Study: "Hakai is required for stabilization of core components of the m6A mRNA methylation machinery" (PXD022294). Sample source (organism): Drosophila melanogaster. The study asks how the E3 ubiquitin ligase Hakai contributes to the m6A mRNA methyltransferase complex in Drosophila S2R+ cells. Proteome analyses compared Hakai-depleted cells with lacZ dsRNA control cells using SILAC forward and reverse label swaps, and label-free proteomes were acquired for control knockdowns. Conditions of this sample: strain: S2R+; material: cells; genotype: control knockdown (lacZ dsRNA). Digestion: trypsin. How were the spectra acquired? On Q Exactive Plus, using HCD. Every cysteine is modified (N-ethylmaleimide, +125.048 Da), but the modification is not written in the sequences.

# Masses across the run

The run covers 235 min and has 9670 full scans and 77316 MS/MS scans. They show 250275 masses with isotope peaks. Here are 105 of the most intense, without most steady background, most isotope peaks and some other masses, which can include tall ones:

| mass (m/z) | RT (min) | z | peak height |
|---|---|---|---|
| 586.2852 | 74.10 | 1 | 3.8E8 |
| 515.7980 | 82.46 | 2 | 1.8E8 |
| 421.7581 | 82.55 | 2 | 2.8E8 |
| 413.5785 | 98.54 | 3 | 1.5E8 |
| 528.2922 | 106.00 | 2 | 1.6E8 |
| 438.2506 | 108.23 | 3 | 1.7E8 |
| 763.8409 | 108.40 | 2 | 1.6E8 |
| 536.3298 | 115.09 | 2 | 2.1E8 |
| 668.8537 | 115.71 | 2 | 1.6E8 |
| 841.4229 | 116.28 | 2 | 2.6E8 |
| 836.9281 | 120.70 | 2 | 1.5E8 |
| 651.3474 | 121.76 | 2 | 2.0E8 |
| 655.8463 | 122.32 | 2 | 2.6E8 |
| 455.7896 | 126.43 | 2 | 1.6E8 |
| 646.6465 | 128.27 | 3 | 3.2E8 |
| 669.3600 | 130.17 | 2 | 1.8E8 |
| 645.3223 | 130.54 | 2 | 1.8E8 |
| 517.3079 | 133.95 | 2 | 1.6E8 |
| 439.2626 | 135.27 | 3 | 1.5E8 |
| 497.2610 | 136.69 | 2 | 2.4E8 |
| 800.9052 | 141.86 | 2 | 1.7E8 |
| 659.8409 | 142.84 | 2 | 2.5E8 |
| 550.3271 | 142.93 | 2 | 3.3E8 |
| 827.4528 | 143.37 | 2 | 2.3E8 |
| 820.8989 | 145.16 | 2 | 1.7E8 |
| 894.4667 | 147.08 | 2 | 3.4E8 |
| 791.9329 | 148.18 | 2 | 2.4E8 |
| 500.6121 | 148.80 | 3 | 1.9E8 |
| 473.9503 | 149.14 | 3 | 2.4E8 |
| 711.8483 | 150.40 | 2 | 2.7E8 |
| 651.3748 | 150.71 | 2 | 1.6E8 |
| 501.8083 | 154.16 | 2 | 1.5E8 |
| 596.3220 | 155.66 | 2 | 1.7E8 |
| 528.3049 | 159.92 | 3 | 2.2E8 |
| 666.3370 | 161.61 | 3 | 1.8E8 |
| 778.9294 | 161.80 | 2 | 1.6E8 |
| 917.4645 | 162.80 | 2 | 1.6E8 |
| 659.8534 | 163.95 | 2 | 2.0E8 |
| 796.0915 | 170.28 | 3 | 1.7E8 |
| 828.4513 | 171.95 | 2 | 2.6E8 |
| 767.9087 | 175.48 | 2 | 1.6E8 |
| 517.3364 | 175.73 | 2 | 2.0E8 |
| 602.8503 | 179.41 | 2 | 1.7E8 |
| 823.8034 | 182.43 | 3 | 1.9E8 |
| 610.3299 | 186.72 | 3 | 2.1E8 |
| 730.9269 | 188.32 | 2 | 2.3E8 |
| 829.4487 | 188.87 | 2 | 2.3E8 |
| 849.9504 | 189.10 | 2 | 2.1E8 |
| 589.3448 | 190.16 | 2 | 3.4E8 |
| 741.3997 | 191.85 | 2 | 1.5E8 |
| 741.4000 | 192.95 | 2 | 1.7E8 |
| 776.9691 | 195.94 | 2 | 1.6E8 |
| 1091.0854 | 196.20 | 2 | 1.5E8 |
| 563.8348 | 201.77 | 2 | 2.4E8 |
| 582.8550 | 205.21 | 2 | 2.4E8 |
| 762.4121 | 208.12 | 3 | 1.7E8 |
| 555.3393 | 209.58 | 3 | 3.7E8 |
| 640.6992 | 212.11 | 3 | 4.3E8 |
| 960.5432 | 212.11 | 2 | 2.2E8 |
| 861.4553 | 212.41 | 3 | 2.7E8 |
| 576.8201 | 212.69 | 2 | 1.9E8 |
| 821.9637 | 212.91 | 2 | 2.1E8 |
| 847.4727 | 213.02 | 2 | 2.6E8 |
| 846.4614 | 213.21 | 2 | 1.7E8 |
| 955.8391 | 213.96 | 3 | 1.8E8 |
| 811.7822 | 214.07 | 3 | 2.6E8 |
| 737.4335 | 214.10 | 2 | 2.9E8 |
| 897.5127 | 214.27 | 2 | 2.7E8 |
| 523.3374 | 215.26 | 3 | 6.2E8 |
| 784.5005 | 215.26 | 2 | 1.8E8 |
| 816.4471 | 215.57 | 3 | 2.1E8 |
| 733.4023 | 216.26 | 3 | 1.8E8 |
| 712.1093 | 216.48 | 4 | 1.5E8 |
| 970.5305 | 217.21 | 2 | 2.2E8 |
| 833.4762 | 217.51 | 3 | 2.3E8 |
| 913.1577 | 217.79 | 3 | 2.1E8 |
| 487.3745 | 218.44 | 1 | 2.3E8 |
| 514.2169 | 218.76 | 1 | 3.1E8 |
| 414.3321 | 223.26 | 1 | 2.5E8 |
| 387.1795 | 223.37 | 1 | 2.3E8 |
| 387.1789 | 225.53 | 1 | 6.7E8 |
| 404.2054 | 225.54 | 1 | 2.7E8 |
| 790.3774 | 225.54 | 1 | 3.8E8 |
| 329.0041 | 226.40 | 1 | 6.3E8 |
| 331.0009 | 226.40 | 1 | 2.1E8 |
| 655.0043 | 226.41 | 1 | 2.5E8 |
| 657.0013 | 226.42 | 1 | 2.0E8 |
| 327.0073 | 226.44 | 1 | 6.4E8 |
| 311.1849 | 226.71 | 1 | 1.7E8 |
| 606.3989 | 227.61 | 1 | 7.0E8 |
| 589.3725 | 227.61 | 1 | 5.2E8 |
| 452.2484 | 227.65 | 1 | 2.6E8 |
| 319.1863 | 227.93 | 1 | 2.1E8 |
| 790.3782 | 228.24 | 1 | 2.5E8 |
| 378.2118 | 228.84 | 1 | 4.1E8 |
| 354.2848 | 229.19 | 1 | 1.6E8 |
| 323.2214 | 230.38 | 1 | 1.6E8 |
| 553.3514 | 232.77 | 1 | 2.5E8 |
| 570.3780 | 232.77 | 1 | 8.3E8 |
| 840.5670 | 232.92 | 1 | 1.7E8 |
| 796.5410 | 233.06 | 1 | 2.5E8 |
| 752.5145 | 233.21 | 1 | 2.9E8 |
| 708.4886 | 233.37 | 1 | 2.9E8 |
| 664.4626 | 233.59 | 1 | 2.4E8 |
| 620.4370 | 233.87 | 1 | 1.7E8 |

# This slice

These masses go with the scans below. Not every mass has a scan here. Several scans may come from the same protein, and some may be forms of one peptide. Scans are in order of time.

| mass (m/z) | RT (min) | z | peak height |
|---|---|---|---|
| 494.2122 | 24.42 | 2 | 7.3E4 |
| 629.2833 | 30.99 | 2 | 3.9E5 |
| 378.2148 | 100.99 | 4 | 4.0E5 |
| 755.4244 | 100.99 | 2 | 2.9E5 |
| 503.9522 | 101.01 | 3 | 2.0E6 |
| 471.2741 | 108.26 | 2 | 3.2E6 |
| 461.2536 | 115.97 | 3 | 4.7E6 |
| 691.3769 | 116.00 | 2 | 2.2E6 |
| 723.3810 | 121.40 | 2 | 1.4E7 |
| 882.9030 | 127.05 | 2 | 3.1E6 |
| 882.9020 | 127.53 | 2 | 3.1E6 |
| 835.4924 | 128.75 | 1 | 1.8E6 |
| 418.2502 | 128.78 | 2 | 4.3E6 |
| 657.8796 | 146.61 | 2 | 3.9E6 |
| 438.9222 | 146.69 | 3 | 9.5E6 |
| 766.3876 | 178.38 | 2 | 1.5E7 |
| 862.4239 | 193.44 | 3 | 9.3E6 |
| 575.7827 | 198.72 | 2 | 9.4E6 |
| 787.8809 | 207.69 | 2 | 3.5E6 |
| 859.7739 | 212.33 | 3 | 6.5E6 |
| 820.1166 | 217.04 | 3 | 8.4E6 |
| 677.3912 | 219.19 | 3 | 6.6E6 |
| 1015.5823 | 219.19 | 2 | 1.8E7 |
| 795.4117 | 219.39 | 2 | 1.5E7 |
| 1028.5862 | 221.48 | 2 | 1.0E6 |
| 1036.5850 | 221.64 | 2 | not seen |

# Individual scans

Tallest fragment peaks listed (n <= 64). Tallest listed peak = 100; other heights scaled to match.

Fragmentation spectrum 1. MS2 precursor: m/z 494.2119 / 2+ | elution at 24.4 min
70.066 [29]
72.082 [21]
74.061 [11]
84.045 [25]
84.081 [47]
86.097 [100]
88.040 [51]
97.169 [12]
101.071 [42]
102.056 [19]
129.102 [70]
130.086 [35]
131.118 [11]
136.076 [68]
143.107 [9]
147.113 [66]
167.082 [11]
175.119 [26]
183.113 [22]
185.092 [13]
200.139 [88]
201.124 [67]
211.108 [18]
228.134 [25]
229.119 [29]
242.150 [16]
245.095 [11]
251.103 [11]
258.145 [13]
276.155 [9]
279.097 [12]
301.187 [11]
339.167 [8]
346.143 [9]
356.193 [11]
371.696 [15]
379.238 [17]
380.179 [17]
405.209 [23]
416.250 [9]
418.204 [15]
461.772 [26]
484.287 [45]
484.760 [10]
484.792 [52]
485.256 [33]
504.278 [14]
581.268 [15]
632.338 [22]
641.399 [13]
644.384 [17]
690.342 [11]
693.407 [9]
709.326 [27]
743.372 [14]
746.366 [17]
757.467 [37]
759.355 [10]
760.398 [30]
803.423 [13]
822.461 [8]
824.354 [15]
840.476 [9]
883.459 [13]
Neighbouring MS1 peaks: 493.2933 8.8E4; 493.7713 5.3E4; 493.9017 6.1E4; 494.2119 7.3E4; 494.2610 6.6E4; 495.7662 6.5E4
Peptide: YDQYQDR
Match confidence: 90%
Not ruled out: n/a
Source protein: Serine/threonine-protein phosphatase 4 regulatory subunit 3 (flfl, Q9VFS5)
Peak assignments: y1 (175.119), y3 (418.204), y4 (581.268), y5 (709.326), y6 (824.354), b2 (279.097), a2 (251.103), imm. Q-17 (84.045), imm. D (88.040), imm. Q (101.071), imm. Y (136.076)
Likely co-fragmented peptide: NLQQVSNGK, 2+, precursor 494.26. Ions: y1 (147.113), b2 (228.134), b3 (356.193), y4 (405.209), y5 (504.278), y6 (632.338), y7 (760.398)

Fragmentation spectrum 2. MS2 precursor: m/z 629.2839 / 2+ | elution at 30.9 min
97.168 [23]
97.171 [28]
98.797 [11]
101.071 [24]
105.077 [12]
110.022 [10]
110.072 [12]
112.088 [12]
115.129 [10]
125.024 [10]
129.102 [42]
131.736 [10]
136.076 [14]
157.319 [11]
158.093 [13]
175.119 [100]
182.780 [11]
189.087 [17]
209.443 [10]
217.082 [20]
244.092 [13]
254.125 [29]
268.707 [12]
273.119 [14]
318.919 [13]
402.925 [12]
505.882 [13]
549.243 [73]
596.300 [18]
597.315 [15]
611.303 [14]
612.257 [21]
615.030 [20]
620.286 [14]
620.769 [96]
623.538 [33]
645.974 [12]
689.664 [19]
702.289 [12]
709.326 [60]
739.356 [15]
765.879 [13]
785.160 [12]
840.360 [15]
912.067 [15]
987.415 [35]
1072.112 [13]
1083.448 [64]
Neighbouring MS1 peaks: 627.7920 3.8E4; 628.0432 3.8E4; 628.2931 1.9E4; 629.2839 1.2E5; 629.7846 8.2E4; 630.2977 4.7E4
Against scan 1, this peptide measures about 270.14 Da heavier. Shared peaks include that scan's y1 and y5. Moved by the same mass: that scan's b2 to 549.243 (b4 here).
Peptide: NRYDQYQDR
Match confidence: 65%
Not ruled out: something else (35%)
Source protein: Serine/threonine-protein phosphatase 4 regulatory subunit 3 (flfl, Q9VFS5), if the peptide is right
Peak assignments: y1 (175.119), y5 (709.326), y7 (987.415), b4 (549.243), b6 (840.360), b8 (1083.448), y1-17 (158.093), y2-17 (273.119), b2-17 (254.125), prec-17^2+ (620.769), internal DQ (244.092), imm. Q (101.071), imm. R-17 (112.088), imm. Y (136.076)

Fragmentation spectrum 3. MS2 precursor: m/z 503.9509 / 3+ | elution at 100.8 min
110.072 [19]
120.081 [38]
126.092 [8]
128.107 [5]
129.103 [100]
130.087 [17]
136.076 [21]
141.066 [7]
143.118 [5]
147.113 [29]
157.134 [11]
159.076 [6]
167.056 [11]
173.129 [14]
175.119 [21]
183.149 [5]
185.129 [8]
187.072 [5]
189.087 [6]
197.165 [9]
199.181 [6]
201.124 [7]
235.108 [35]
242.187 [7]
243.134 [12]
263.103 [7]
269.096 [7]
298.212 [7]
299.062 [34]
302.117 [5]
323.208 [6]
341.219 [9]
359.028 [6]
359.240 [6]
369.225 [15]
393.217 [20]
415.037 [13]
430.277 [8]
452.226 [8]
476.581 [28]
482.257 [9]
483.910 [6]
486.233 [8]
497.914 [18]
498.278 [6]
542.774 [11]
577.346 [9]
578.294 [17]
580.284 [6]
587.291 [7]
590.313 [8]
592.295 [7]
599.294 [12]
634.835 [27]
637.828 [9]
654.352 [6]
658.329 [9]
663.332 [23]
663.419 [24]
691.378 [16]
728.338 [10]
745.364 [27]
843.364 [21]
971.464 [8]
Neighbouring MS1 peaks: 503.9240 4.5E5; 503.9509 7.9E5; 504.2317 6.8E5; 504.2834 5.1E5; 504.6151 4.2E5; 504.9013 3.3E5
Peptide: KIIALKDEFYNR
Match confidence: 99%
Not ruled out: n/a
Source protein: Serine/threonine-protein phosphatase 4 regulatory subunit 3 (flfl, Q9VFS5)
Peak assignments: y1 (175.119), y3 (452.226), y4 (599.294), y5 (728.338), y6 (843.364), y7 (971.464), y7^2+ (486.233), y8^2+ (542.774), y9^2+ (578.294), y10^2+ (634.835), y11^2+ (691.378), b2 (242.187), prec-17^3+ (498.278), internal IIA (298.212), imm. F (120.081), imm. Y (136.076)

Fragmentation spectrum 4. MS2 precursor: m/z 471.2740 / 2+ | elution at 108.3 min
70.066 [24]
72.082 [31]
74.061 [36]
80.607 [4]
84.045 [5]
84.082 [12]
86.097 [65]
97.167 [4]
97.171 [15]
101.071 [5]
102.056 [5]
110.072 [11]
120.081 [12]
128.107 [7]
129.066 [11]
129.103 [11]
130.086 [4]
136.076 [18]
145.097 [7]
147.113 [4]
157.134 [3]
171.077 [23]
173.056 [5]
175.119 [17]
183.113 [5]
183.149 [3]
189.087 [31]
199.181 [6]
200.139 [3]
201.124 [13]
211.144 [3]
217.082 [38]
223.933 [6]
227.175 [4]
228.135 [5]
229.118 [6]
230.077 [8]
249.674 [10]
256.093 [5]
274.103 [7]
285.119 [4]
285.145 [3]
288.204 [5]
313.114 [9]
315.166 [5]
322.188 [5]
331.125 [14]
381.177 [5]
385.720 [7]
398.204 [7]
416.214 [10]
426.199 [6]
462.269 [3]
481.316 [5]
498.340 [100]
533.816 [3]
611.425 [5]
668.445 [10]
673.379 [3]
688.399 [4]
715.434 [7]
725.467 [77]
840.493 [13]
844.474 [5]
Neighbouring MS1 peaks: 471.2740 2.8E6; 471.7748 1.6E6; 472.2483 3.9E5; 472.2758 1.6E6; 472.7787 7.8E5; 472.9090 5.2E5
Peptide: TDGGLPIIR
Match confidence: 99%
Not ruled out: n/a
Source protein: Serine/threonine-protein phosphatase 4 regulatory subunit 3 (flfl, Q9VFS5)
Peak assignments: y1 (175.119), y2 (288.204), y4 (498.340), y4^2+ (249.674), y5 (611.425), y6 (668.445), y7 (725.467), y8 (840.493), b2 (217.082), b3 (274.103), b4 (331.125), y4-17 (481.316), b3-18 (256.093), b4-18 (313.114), b5-18 (426.199), a1 (74.061), a2 (189.087), prec-18^2+ (462.269), internal DG (173.056), internal LP-28 (183.149), internal II-28 (199.181), internal LP (211.144), internal II (227.175), internal GGL (228.135), internal DGG (230.077), imm. P (70.066), imm. L/I (86.097)

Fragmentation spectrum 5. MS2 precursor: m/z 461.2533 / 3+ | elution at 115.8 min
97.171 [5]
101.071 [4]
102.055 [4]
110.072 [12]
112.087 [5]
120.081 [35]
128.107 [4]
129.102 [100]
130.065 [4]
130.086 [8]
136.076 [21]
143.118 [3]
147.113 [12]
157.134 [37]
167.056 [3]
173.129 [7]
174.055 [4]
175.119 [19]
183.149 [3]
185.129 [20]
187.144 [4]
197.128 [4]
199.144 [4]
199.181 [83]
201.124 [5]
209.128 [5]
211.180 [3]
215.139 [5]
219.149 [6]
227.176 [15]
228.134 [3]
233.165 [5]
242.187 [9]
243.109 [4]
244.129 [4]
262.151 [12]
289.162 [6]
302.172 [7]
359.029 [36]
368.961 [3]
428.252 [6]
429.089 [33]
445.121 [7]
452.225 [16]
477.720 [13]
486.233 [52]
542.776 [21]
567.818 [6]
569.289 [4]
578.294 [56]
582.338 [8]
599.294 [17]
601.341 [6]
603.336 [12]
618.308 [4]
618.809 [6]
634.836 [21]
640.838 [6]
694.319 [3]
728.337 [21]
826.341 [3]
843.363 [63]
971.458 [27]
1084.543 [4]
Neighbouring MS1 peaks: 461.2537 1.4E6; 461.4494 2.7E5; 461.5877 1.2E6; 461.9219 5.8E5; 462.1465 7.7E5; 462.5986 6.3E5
Against scan 3, the neutral mass is about 128.09 Da lighter. Shared peaks include that scan's y4, y5, y6, y7, y7^2+, y8^2+, y9^2+ and y10^2+.
Peptide: IIALKDEFYNR
Match confidence: 99%
Not ruled out: n/a
Source protein: Serine/threonine-protein phosphatase 4 regulatory subunit 3 (flfl, Q9VFS5)
Peak assignments: y1 (175.119), y2 (289.162), y3 (452.225), y4 (599.294), y5 (728.337), y6 (843.363), y7 (971.458), y7^2+ (486.233), y8 (1084.543), y8^2+ (542.776), y9^2+ (578.294), y10^2+ (634.836), b2 (227.176), y6-17 (826.341), y7-17^2+ (477.720), y9-18^2+ (569.289), a2 (199.181), internal IA-28 (157.134), internal IA (185.129), internal LK (242.187), internal KD (244.129), internal ALKD (428.252), imm. E (102.055), imm. R-17 (112.087), imm. F (120.081), imm. Y (136.076)

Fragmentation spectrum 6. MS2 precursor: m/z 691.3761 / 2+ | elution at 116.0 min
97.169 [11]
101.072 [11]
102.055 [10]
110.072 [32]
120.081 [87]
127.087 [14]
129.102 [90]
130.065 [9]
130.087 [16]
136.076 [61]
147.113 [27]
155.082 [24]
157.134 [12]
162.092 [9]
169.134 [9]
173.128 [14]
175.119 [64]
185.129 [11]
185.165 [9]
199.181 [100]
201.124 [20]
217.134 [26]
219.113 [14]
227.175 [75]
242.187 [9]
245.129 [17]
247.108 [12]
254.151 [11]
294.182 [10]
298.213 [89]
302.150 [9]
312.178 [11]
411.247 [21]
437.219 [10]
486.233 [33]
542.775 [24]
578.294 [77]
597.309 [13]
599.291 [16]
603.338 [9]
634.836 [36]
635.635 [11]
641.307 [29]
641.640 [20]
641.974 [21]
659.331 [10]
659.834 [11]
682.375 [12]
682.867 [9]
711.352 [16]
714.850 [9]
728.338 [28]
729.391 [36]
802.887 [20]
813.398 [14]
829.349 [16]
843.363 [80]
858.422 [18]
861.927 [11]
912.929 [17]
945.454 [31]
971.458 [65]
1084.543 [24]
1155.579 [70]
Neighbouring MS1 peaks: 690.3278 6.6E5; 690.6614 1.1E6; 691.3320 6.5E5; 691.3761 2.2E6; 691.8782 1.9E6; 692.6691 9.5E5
The same neutral mass as scan 5, at another charge and at about the same time. The peaks in common include scan 5's y5, y6, y7, y7^2+, y8, y8^2+, y9^2+ and y10^2+.
Peptide: IIALKDEFYNR
Match confidence: 99%
Not ruled out: n/a
Source protein: Serine/threonine-protein phosphatase 4 regulatory subunit 3 (flfl, Q9VFS5)
Peak assignments: y1 (175.119), y4 (599.291), y5 (728.338), y6 (843.363), y7 (971.458), y7^2+ (486.233), y8 (1084.543), y8^2+ (542.775), y9 (1155.579), y9^2+ (578.294), y10^2+ (634.836), b2 (227.175), b3 (298.213), a2 (199.181), prec-18^2+ (682.375), prec-17^2+ (682.867), internal IA-28 (157.134), internal IA (185.129), internal LK (242.187), imm. E (102.055), imm. F (120.081), imm. Y (136.076)

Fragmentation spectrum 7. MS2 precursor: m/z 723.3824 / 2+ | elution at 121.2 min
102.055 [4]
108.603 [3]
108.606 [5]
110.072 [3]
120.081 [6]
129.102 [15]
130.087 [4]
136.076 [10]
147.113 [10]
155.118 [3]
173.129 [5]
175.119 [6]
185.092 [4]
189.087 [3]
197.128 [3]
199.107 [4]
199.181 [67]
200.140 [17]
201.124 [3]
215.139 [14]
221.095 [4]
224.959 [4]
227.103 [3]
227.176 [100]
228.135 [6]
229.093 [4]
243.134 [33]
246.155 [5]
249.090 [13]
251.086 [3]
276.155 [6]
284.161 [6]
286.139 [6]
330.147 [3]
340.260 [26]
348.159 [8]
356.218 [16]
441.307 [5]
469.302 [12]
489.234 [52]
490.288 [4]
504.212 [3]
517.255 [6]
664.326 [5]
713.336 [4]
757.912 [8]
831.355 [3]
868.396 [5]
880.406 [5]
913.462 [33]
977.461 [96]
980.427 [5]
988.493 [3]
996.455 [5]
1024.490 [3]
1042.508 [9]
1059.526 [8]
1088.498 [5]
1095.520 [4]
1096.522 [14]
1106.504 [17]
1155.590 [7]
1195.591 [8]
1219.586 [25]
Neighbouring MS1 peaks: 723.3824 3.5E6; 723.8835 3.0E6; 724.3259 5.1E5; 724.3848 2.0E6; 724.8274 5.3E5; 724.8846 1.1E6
Peptide: ILLEPENM(ox)LTEK
Match confidence: 99%
Not ruled out: n/a
Source protein: Serine/threonine-protein phosphatase 4 regulatory subunit 3 (flfl, Q9VFS5)
Peak assignments: y1 (147.113), y2 (276.155), y4 (490.288), y7 (880.406), y8 (977.461), y8^2+ (489.234), y9 (1106.504), y10 (1219.586), b2 (227.176), b3 (340.260), b4 (469.302), y1-18 (129.102), y1-17 (130.087), y8-64 (913.462), y9-64 (1042.508), y9-18 (1088.498), y10-64 (1155.590), a2 (199.181), a4 (441.307), internal LT-18 (197.128), internal EP-28 (199.107), internal LT (215.139), internal EP (227.103), internal LE (243.134), internal LLE (356.218), internal ENM(ox)L (504.212), imm. E (102.055)

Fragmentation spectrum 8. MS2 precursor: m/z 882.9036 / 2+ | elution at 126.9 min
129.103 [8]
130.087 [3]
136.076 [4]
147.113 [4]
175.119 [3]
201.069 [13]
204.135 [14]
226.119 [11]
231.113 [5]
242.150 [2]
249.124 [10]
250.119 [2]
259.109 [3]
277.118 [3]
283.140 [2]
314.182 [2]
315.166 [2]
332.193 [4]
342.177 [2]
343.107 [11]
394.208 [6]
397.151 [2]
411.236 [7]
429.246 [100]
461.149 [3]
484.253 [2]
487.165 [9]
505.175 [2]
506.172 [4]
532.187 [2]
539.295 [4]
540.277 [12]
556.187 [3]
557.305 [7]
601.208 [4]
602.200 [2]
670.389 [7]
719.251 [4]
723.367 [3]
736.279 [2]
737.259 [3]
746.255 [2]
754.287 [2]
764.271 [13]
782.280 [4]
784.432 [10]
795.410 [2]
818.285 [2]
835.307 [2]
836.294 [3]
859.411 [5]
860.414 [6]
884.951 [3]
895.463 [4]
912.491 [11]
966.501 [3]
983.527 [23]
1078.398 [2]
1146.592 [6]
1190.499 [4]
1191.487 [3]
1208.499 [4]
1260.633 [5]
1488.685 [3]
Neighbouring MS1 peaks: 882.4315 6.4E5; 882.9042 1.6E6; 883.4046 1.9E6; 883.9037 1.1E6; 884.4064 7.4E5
Peptide: EFCNYAQNLQPQGK
Match confidence: 99%
Not ruled out: n/a
Source protein: Serine/threonine-protein phosphatase 4 regulatory subunit 3 (flfl, Q9VFS5)
Peak assignments: y1 (147.113), y2 (204.135), y3 (332.193), y4 (429.246), y5 (557.305), y6 (670.389), y7 (784.432), y8 (912.491), y9 (983.527), y10 (1146.592), y11 (1260.633), y12 (1488.685), b2 (277.118), b3 (505.175), b5 (782.280), b9 (1208.499), y1-18 (129.103), y1-17 (130.087), y3-18 (314.182), y3-17 (315.166), y4-18 (411.236), y5-17 (540.277), y8-17 (895.463), y9-17 (966.501), b2-18 (259.109), b3-18 (487.165), b4-18 (601.208), b5-18 (764.271), b6-18 (835.307), b6-17 (836.294), b8-17 (1078.398), b9-18 (1190.499), b9-17 (1191.487), a2 (249.124), a5 (754.287), internal QP (226.119), internal LQ (242.150), internal PQG (283.140), internal CN (343.107), internal QNLQ (484.253), internal CNY (506.172), imm. Y (136.076)

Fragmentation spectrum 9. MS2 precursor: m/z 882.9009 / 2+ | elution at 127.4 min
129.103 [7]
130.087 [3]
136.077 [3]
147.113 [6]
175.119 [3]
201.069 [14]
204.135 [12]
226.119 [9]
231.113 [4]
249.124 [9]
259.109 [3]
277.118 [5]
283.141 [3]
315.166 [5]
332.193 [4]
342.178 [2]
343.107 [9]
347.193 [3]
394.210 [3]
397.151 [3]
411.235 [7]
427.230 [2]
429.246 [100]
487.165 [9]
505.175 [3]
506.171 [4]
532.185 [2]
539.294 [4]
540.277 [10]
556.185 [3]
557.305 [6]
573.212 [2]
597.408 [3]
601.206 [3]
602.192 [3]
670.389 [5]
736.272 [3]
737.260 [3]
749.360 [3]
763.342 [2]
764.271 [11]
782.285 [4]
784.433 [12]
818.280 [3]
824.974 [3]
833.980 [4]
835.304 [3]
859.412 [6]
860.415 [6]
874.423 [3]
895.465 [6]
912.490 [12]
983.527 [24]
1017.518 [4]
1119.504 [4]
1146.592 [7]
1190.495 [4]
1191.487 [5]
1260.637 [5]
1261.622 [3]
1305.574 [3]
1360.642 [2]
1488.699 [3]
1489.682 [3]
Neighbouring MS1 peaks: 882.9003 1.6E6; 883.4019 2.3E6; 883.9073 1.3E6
The same precursor as scan 8 and at about the same time. The peaks in common include scan 8's y5, y6, y7, y8, y9, y10, y11 and y12.
Peptide: EFCNYAQNLQPQGK
Match confidence: 99%
Not ruled out: n/a
Source protein: Serine/threonine-protein phosphatase 4 regulatory subunit 3 (flfl, Q9VFS5)
Peak assignments: y1 (147.113), y2 (204.135), y3 (332.193), y4 (429.246), y5 (557.305), y6 (670.389), y7 (784.433), y8 (912.490), y9 (983.527), y10 (1146.592), y11 (1260.637), y12 (1488.699), b2 (277.118), b3 (505.175), b5 (782.285), y1-18 (129.103), y1-17 (130.087), y3-17 (315.166), y4-18 (411.235), y5-17 (540.277), y8-17 (895.465), b2-18 (259.109), b3-18 (487.165), b4-18 (601.206), b4-17 (602.192), b5-18 (764.271), b6-18 (835.304), b9-18 (1190.495), b9-17 (1191.487), a2 (249.124), internal QP (226.119), internal PQG (283.141), internal CN (343.107), internal AQNL (427.230), internal CNY (506.171), imm. Y (136.077)

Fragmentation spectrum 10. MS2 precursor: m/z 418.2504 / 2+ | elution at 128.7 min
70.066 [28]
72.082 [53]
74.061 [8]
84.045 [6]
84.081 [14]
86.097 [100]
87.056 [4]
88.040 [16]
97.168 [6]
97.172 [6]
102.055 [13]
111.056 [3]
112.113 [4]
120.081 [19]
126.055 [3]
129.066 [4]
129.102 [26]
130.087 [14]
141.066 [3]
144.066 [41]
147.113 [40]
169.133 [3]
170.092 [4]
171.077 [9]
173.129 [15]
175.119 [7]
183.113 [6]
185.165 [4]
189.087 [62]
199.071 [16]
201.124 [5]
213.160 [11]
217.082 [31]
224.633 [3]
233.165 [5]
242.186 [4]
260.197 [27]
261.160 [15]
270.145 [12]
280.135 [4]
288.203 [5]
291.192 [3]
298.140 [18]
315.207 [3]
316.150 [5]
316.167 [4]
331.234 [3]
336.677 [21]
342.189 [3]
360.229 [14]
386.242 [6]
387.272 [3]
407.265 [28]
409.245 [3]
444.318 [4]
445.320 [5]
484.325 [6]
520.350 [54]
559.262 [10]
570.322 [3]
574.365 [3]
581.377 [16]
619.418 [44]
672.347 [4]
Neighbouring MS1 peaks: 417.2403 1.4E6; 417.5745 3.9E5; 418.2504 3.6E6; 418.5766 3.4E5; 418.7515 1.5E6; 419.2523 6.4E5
Peptide: DTVLFLK
Match confidence: 99%
Not ruled out: n/a
Source protein: Serine/threonine-protein phosphatase 4 regulatory subunit 3 (flfl, Q9VFS5)
Peak assignments: y1 (147.113), y2 (260.197), y3 (407.265), y4 (520.350), y5 (619.418), b2 (217.082), b3 (316.150), y1-18 (129.102), y1-17 (130.087), y2-18 (242.186), b2-18 (199.071), b3-18 (298.140), a1 (88.040), a2 (189.087), prec-18^2+ (409.245), internal TV-28 (173.129), internal TV-18 (183.113), internal VL-28 (185.165), internal TV (201.124), internal VL (213.160), internal LF-28 (233.165), internal LF (261.160), internal VLF (360.229), imm. V (72.082), imm. T (74.061), imm. K-17 (84.081), imm. L/I (86.097), imm. F (120.081)

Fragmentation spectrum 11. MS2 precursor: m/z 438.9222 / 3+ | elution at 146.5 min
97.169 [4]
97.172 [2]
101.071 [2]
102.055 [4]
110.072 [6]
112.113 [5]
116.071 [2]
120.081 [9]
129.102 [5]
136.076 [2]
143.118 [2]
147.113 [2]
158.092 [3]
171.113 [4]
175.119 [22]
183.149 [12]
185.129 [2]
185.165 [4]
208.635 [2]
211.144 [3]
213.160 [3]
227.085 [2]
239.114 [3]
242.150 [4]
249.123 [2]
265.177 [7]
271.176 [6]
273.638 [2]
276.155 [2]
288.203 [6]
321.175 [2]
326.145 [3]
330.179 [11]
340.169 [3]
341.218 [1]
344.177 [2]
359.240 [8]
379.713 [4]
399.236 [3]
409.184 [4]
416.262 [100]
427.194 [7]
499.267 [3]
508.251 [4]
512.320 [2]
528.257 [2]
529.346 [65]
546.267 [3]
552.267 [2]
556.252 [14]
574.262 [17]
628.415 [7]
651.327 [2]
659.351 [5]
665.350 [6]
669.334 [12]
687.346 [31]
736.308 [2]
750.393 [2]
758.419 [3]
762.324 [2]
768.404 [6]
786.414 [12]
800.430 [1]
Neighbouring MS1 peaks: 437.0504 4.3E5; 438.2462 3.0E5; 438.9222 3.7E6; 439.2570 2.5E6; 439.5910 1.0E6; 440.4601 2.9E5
Peptide: STHTFLVLGALR
Match confidence: 99%
Not ruled out: n/a
Source protein: Serine/threonine-protein phosphatase 4 regulatory subunit 3 (flfl, Q9VFS5)
Peak assignments: y1 (175.119), y2 (288.203), y3 (359.240), y4 (416.262), y4^2+ (208.635), y5 (529.346), y5^2+ (265.177), y6 (628.415), b3 (326.145), b4 (427.194), b5 (574.262), b6 (687.346), b6^2+ (344.177), b7 (786.414), y1-17 (158.092), y2-17 (271.176), y4-17 (399.236), y5-17 (512.320), b4-18 (409.184), b5-18 (556.252), b6-18 (669.334), b7-18 (768.404), a5 (546.267), a6 (659.351), a7 (758.419), internal LG-28 (143.118), internal LG (171.113), internal AL (185.129), internal LV-28 (185.165), internal LV (213.160), internal TH (239.114), internal LGA (242.150), internal TF (249.123), internal VLGA (341.218), internal HTFL (499.267), imm. H (110.072), imm. F (120.081)

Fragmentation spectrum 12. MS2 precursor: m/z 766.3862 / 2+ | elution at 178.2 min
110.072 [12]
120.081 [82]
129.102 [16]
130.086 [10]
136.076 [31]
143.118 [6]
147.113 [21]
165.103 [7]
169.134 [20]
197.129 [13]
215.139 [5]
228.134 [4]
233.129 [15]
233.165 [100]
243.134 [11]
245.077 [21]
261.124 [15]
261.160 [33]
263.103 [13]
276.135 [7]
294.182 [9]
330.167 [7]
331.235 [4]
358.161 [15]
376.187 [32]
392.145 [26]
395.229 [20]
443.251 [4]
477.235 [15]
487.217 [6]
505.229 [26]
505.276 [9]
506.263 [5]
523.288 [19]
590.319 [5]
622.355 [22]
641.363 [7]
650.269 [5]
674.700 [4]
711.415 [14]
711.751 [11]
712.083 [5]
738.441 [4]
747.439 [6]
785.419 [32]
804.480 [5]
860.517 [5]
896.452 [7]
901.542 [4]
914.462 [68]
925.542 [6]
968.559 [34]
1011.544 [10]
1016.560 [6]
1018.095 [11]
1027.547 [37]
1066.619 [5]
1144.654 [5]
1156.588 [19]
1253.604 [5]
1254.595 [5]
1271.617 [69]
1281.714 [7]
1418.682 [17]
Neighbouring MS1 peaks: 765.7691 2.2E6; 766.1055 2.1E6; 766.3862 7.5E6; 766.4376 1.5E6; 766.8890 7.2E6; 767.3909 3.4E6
Peptide: IFDEIEYVQTFK
Match confidence: 99%
Not ruled out: n/a
Source protein: Serine/threonine-protein phosphatase 4 regulatory subunit 3 (flfl, Q9VFS5)
Peak assignments: y1 (147.113), y2 (294.182), y3 (395.229), y4 (523.288), y5 (622.355), y6 (785.419), y7 (914.462), y8 (1027.547), y9 (1156.588), y10 (1271.617), y11 (1418.682), b2 (261.160), b3 (376.187), b4 (505.229), y1-18 (129.102), y1-17 (130.086), y4-18 (505.276), y4-17 (506.263), y7-18 (896.452), y10-18 (1253.604), y10-17 (1254.595), b4-18 (487.217), a2 (233.165), a4 (477.235), internal EI-28 (215.139), internal VQ (228.134), internal EI (243.134), internal DE (245.077), internal FD (263.103), internal DEI (358.161), internal FDE (392.145), imm. F (120.081), imm. Y (136.076)

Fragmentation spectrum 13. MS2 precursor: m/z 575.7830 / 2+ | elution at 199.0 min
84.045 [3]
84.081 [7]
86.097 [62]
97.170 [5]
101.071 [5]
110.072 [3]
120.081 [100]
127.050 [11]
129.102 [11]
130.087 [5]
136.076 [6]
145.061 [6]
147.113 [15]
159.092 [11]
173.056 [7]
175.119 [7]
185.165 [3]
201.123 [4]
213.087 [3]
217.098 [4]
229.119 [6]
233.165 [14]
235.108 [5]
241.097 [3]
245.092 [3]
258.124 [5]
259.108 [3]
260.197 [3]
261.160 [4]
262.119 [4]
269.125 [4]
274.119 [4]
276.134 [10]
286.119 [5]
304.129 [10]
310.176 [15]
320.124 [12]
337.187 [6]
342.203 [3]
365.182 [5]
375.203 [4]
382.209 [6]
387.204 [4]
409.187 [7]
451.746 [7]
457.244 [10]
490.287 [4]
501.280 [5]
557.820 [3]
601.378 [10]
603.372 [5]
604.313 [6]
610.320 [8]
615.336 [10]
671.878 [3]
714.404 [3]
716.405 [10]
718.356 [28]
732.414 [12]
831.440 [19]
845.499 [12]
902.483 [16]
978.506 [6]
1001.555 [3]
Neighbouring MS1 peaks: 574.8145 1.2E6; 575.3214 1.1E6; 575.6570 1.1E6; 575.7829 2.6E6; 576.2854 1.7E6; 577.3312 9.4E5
Peptide: GDFLNFFYK
Match confidence: 99%
Not ruled out: n/a
Source protein: Serine/threonine-protein phosphatase 4 regulatory subunit 3 (flfl, Q9VFS5)
Peak assignments: y1 (147.113), y2 (310.176), y3 (457.244), y4 (604.313), y5 (718.356), y6 (831.440), y7 (978.506), b2 (173.056), b3 (320.124), y1-18 (129.102), y1-17 (130.087), a2 (145.061), internal FL-28 (233.165), internal FL (261.160), internal NF (262.119), internal FLN (375.203), internal NFF (409.187), imm. K-17 (84.081), imm. L/I (86.097), imm. F (120.081), imm. Y (136.076)

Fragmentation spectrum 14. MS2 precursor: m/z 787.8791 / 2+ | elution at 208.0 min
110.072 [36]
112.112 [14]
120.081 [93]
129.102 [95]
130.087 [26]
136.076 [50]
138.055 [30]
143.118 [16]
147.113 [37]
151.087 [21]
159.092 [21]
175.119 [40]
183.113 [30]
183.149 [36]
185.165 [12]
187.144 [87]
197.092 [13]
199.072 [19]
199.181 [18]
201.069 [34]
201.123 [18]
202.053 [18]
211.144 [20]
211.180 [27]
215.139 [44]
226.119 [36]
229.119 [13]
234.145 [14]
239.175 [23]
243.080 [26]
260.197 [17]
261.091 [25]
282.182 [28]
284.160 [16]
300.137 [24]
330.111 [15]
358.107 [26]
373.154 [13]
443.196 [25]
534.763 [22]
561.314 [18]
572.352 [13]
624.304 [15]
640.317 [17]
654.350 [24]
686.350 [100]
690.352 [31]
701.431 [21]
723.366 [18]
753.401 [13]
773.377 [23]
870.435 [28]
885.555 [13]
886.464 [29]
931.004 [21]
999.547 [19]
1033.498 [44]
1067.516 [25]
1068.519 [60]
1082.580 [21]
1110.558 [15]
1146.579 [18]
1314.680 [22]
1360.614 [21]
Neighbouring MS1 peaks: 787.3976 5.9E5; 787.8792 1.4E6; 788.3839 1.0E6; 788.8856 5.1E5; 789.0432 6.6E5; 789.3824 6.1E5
Peptide: TLCVYFVENFSK
Match confidence: 99%
Not ruled out: n/a
Source protein: Serine/threonine-protein phosphatase 4 regulatory subunit 3 (flfl, Q9VFS5)
Peak assignments: y1 (147.113), y2 (234.145), y5 (624.304), y6 (723.366), y7 (870.435), y8 (1033.498), y10 (1360.614), b2 (215.139), b3 (443.196), y1-18 (129.102), y1-17 (130.087), a2 (187.144), imm. F (120.081), imm. Y (136.076)
Likely co-fragmented peptide: TTPQM(ox)ILLCAWR, 2+, precursor 787.40. Ions: y1 (175.119), y5 (773.377), y6 (886.464), y7 (999.547), y8 (1146.579)

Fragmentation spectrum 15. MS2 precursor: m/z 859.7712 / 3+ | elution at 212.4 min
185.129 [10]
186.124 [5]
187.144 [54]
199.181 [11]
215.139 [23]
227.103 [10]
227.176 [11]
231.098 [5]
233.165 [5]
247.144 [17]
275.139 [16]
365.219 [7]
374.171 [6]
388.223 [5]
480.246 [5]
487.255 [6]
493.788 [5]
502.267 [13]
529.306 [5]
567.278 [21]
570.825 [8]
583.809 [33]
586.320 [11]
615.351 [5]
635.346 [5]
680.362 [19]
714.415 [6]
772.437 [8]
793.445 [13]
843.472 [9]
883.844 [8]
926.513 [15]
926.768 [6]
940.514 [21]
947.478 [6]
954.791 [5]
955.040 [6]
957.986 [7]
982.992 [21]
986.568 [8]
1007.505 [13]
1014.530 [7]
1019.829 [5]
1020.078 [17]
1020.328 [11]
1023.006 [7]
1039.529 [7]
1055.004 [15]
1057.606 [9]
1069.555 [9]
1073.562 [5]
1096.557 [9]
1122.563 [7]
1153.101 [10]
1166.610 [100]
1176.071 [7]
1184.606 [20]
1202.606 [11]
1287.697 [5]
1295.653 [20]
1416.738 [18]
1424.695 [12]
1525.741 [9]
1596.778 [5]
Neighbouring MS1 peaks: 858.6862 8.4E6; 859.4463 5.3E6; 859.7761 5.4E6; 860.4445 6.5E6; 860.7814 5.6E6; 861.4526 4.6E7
Peptide: not identified

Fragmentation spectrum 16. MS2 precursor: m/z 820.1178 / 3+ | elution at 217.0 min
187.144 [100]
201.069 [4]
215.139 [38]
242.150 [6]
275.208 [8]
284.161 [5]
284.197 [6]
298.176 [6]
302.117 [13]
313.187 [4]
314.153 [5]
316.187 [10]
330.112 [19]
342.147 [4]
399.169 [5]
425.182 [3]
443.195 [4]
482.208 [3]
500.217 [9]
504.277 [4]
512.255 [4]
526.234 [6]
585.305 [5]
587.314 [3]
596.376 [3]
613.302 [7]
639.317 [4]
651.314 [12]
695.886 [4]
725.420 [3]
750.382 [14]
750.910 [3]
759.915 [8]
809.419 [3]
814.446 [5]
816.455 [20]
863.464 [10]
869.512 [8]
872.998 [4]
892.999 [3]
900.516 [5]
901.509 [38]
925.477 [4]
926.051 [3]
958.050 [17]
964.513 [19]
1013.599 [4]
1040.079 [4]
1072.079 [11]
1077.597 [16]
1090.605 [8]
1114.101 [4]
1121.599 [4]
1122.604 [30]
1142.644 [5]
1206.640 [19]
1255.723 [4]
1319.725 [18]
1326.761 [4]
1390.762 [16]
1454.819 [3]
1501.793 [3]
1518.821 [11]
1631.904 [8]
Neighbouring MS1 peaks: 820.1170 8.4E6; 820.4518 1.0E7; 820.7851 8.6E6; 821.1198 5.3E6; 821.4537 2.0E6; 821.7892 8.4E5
Peptide: TLTCLGILQALELTLVM(ox)NDKK
Match confidence: 99%
Not ruled out: n/a
Source protein: Serine/threonine-protein phosphatase 4 regulatory subunit 3 (flfl, Q9VFS5)
Peak assignments: y2 (275.208), y4 (504.277), y5 (651.314), y6 (750.382), y7 (863.464), y8 (964.513), y9 (1077.597), y10 (1206.640), y11 (1319.725), y12 (1390.762), y12^2+ (695.886), y13 (1518.821), y13^2+ (759.915), y14 (1631.904), y14^2+ (816.455), y15^2+ (872.998), y16^2+ (901.509), y17^2+ (958.050), y18^2+ (1072.079), y19^2+ (1122.604), b2 (215.139), b3 (316.187), y5-64 (587.314), y8-64 (900.516), y9-64 (1013.599), y10-64 (1142.644), y11-64 (1255.723), y12-64 (1326.761), y13-64 (1454.819), y13-17 (1501.793), y13-18^2+ (750.910), y16-64^2+ (869.512), y16-17^2+ (892.999), y17-64^2+ (926.051), y18-64^2+ (1040.079), y19-64^2+ (1090.605), b3-18 (298.176), b4-18 (526.234), b5-18 (639.317), b7-18 (809.419), b10-18 (1121.599), a2 (187.144), prec-17^3+ (814.446), internal LQ (242.150), internal LGI (284.197), internal TC-28 (302.117), internal LQA (313.187), internal CL-28 (314.153), internal TC (330.112), internal CL (342.147), internal CLG (399.169), internal LTC (443.195), internal TCLG (500.217), internal CLGI (512.255)

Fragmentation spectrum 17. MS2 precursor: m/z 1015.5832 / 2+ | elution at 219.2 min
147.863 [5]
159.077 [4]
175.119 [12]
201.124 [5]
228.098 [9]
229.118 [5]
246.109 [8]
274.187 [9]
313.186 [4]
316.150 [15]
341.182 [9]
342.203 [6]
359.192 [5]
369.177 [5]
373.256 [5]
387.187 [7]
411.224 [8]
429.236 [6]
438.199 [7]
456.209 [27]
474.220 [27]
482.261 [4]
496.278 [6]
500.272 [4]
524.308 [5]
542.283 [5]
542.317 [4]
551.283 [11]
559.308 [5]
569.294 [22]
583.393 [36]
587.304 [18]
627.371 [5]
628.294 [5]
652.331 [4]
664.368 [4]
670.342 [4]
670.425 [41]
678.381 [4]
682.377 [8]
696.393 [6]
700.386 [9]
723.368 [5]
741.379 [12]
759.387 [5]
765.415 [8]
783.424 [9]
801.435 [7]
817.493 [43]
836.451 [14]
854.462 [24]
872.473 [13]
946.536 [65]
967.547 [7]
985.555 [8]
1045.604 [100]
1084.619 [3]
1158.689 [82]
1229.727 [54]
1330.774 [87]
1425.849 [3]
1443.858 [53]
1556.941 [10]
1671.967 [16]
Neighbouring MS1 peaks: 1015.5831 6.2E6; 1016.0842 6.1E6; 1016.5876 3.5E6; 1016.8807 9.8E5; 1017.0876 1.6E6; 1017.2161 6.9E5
Peptide: SASIDILTAIVEFSPLVVR
Match confidence: 99%
Not ruled out: n/a
Source protein: Serine/threonine-protein phosphatase 4 regulatory subunit 3 (flfl, Q9VFS5)
Peak assignments: y1 (175.119), y2 (274.187), y3 (373.256), y5 (583.393), y6 (670.425), y7 (817.493), y8 (946.536), y9 (1045.604), y10 (1158.689), y11 (1229.727), y12 (1330.774), y13 (1443.858), y14 (1556.941), y15 (1671.967), b2 (159.077), b3 (246.109), b4 (359.192), b5 (474.220), b6 (587.304), b7 (700.386), b8 (801.435), b9 (872.473), b10 (985.555), b11 (1084.619), y13-18 (1425.849), b3-18 (228.098), b4-18 (341.182), b5-18 (456.209), b6-18 (569.294), b7-18 (682.377), b8-18 (783.424), b9-18 (854.462), b10-18 (967.547), a6 (559.308), internal SI (201.124), internal ID (229.118), internal SID (316.150), internal IDI (342.203), internal ASID (387.187), internal SIDI (429.236)

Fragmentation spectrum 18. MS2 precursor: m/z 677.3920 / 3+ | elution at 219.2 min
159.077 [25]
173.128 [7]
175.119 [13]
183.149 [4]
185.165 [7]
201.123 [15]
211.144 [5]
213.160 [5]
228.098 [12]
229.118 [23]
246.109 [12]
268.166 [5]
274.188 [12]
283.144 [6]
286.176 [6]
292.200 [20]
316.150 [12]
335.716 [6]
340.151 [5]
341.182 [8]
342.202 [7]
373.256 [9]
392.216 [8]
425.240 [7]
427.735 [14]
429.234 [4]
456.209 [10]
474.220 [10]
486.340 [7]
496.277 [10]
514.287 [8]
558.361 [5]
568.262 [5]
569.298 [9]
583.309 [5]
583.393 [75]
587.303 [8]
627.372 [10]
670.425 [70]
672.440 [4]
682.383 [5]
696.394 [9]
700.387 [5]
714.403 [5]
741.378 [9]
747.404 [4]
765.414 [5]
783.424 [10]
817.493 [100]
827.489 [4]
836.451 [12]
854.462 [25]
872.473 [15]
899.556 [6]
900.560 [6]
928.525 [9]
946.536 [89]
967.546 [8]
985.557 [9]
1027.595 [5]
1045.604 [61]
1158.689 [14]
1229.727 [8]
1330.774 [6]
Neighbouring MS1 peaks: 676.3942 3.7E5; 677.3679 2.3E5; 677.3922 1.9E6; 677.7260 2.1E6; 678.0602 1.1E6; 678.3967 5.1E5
The same neutral mass as scan 17, at another charge and at about the same time. Shared peaks include scan 17's y5, y6, y7, y8, y9, y10, y11 and y12.
Peptide: SASIDILTAIVEFSPLVVR
Match confidence: 99%
Not ruled out: n/a
Source protein: Serine/threonine-protein phosphatase 4 regulatory subunit 3 (flfl, Q9VFS5)
Peak assignments: y1 (175.119), y2 (274.188), y3 (373.256), y4 (486.340), y5 (583.393), y5^2+ (292.200), y6 (670.425), y6^2+ (335.716), y7 (817.493), y8 (946.536), y9 (1045.604), y10 (1158.689), y11 (1229.727), y12 (1330.774), b2 (159.077), b3 (246.109), b5 (474.220), b6 (587.303), b7 (700.387), b9 (872.473), b10 (985.557), y8-18 (928.525), y9-18 (1027.595), y15-18^2+ (827.489), b3-18 (228.098), b4-18 (341.182), b5-18 (456.209), b6-18 (569.298), b7-18 (682.383), b8-18 (783.424), b9-18 (854.462), b10-18 (967.546), internal SI-28 (173.128), internal PL-28 (183.149), internal IV-28 (185.165), internal SI (201.123), internal PL (211.144), internal IV (213.160), internal ID (229.118), internal LTA-18 (268.166), internal LTA (286.176), internal SID (316.150), internal IDI (342.202), internal SIDI (429.234)

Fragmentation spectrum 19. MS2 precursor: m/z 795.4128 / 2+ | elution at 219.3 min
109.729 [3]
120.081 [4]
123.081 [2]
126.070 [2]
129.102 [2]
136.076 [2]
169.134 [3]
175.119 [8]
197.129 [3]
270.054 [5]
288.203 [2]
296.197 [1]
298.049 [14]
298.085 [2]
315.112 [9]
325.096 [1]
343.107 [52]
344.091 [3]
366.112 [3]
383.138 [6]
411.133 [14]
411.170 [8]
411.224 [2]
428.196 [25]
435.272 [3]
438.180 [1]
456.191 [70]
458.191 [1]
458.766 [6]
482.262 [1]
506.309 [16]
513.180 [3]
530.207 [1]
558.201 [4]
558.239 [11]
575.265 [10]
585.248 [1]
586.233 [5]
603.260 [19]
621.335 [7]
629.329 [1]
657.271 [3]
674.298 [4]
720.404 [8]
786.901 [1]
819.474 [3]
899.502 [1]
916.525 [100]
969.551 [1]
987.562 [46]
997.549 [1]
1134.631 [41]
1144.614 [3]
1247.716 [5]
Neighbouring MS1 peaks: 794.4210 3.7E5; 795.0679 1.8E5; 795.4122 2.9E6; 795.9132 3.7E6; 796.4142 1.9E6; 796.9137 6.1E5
Peptide: CNLFAPVVDAFIR
Match confidence: 99%
Not ruled out: n/a
Source protein: Serine/threonine-protein phosphatase 4 regulatory subunit 3 (flfl, Q9VFS5)
Peak assignments: y1 (175.119), y2 (288.203), y3 (435.272), y4 (506.309), y5 (621.335), y6 (720.404), y7 (819.474), y8 (916.525), y8^2+ (458.766), y9 (987.562), y10 (1134.631), y11 (1247.716), b2 (343.107), b3 (456.191), b4 (603.260), b5 (674.298), y8-17 (899.502), y9-18 (969.551), b2-18 (325.096), b3-18 (438.180), b4-18 (585.248), b4-17 (586.233), b5-17 (657.271), a2 (315.112), a3 (428.196), a4 (575.265), prec-17^2+ (786.901), internal PV-28 (169.134), internal PV (197.129), internal PVV (296.197), internal PVVD (411.224), internal PVVDA (482.262), internal PVVDAF (629.329), imm. F (120.081)

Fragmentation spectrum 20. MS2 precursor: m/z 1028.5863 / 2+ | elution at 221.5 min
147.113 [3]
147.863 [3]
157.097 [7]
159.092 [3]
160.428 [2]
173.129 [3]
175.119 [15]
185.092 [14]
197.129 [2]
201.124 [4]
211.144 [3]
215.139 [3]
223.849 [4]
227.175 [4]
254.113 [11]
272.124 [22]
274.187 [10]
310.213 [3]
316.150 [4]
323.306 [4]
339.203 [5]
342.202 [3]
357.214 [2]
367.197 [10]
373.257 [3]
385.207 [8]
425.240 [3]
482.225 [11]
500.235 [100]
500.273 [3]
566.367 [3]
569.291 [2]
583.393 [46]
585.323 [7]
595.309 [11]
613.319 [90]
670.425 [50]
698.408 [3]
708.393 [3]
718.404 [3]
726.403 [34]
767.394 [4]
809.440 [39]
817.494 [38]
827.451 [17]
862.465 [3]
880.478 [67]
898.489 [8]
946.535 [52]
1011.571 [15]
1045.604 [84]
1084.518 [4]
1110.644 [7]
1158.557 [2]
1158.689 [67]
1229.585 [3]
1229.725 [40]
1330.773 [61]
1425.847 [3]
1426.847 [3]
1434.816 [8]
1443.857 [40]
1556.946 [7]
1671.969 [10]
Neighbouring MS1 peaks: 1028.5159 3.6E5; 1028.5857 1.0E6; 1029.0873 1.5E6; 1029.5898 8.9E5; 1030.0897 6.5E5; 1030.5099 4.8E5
Against scan 18, this peptide measures about 26.00 Da heavier. Shared peaks include that scan's y5, y6, y7, y8, y9, y10, y11 and y12. Moved by the same mass: that scan's b5 to 500.235, b6 to 613.319, b7 to 726.403, b9 to 898.489, b10 to 1011.571.
Peptide: (+26)-SASIDILTAIVEFSPLVVR
Match confidence: 75%
Not ruled out: something else (25%)
Source protein: Serine/threonine-protein phosphatase 4 regulatory subunit 3 (flfl, Q9VFS5), if the peptide is right
Peak assignments: y1 (175.119), y2 (274.187), y3 (373.257), y5 (583.393), y6 (670.425), y7 (817.494), y8 (946.535), y9 (1045.604), y10 (1158.689), y11 (1229.725), y12 (1330.773), y13 (1443.857), y14 (1556.946), y15 (1671.969), b2 (185.092), b3 (272.124), b4 (385.207), b5 (500.235), b6 (613.319), b7 (726.403), b8 (827.451), b9 (898.489), b10 (1011.571), b11 (1110.644), y5-17 (566.367), y13-18 (1425.847), b3-18 (254.113), b4-18 (367.197), b5-18 (482.225), b6-18 (595.309), b7-18 (708.393), b8-18 (809.440), b9-18 (880.478), a2 (157.097), a4 (357.214), a6 (585.323), a7 (698.408), internal SI-28 (173.129), internal LT-18 (197.129), internal SI (201.124), internal PL (211.144), internal LT (215.139), internal IL (227.175), internal PLV (310.213), internal SID (316.150), internal IDI (342.202), y13-18 13C (1426.847)

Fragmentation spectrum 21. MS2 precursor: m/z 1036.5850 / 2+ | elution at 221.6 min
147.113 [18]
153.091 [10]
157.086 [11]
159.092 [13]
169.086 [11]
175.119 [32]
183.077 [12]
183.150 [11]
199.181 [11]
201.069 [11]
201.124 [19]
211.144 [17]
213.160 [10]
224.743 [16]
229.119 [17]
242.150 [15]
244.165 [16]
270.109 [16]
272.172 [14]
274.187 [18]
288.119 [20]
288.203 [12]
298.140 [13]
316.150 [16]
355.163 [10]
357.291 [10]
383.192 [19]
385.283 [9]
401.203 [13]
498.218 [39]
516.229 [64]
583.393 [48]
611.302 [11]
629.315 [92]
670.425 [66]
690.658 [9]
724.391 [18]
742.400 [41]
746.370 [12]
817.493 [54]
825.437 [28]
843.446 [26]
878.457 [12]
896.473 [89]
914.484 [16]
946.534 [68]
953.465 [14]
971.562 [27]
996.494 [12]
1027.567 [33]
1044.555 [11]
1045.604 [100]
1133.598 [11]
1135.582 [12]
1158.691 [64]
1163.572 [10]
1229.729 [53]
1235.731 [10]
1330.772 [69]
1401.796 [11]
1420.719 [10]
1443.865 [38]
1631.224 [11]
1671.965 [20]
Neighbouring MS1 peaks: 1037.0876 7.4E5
Against scan 18, this peptide measures about 42.00 Da heavier. Recurring here: that scan's y5, y6, y7, y8, y9, y10, y11 and y12. Moved by the same mass: that scan's b5 to 516.229, b6 to 629.315, b7 to 742.400, b9 to 914.484, b10 to 1027.567.
Peptide: (ac)-SASIDILTAIVEFSPLVVR
Match confidence: 80%
Not ruled out: something else (20%)
Source protein: Serine/threonine-protein phosphatase 4 regulatory subunit 3 (flfl, Q9VFS5), if the peptide is right
Peak assignments: y1 (175.119), y2 (274.187), y5 (583.393), y6 (670.425), y7 (817.493), y8 (946.534), y9 (1045.604), y10 (1158.691), y11 (1229.729), y12 (1330.772), y13 (1443.865), y15 (1671.965), b3 (288.119), b4 (401.203), b5 (516.229), b6 (629.315), b7 (742.400), b8 (843.446), b9 (914.484), b10 (1027.567), b2-18 (183.077), b3-18 (270.109), b4-18 (383.192), b5-18 (498.218), b6-18 (611.302), b7-18 (724.391), b8-18 (825.437), b9-18 (896.473), internal PL-28 (183.150), internal SI (201.124), internal PL (211.144), internal IV (213.160), internal ID (229.119), internal SID-18 (298.140), internal SID (316.150)

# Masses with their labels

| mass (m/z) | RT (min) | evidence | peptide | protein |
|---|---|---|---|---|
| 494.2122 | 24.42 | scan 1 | YDQYQDR | flfl |
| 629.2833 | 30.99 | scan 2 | NRYDQYQDR (uncertain) | flfl, if the peptide is right |
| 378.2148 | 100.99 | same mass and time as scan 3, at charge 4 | KIIALKDEFYNR | flfl |
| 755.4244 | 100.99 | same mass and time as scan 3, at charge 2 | KIIALKDEFYNR | flfl |
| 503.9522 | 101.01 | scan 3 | KIIALKDEFYNR | flfl |
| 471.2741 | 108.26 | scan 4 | TDGGLPIIR | flfl |
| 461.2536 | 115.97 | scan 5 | IIALKDEFYNR | flfl |
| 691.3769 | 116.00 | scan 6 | IIALKDEFYNR | flfl |
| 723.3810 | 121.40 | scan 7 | ILLEPENM(ox)LTEK | flfl |
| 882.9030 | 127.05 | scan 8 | EFCNYAQNLQPQGK | flfl |
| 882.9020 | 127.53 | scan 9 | EFCNYAQNLQPQGK | flfl |
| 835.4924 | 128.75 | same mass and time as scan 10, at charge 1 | DTVLFLK | flfl |
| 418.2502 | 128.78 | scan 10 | DTVLFLK | flfl |
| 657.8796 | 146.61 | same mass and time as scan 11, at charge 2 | STHTFLVLGALR | flfl |
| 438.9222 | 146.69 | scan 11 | STHTFLVLGALR | flfl |
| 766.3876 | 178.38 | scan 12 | IFDEIEYVQTFK | flfl |
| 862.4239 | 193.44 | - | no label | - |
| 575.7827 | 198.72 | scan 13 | GDFLNFFYK | flfl |
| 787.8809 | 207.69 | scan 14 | TLCVYFVENFSK | flfl |
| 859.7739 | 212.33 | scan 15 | no label | - |
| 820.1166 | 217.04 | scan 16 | TLTCLGILQALELTLVM(ox)NDKK | flfl |
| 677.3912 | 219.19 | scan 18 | SASIDILTAIVEFSPLVVR | flfl |
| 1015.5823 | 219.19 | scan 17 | SASIDILTAIVEFSPLVVR | flfl |
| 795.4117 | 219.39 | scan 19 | CNLFAPVVDAFIR | flfl |
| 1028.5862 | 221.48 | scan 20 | (+26)-SASIDILTAIVEFSPLVVR (uncertain) | flfl, if the peptide is right |
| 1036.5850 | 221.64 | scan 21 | (ac)-SASIDILTAIVEFSPLVVR (uncertain) | flfl, if the peptide is right |

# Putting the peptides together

- Scans 1, 3, 4, 5, 6, 7, 8, 9, 10, 11, 12, 13, 14, 16, 17, 18 and 19: 14 peptides of Serine/threonine-protein phosphatase 4 regulatory subunit 3 (flfl, Q9VFS5). These scans cover residues 334-354, 360-380, 383-401, 445-465, 532-543, 547-558, 563-575, 601-624, 630-636 and 647-655 of its 980 residues. Scans 2, 20 and 21 may belong here too.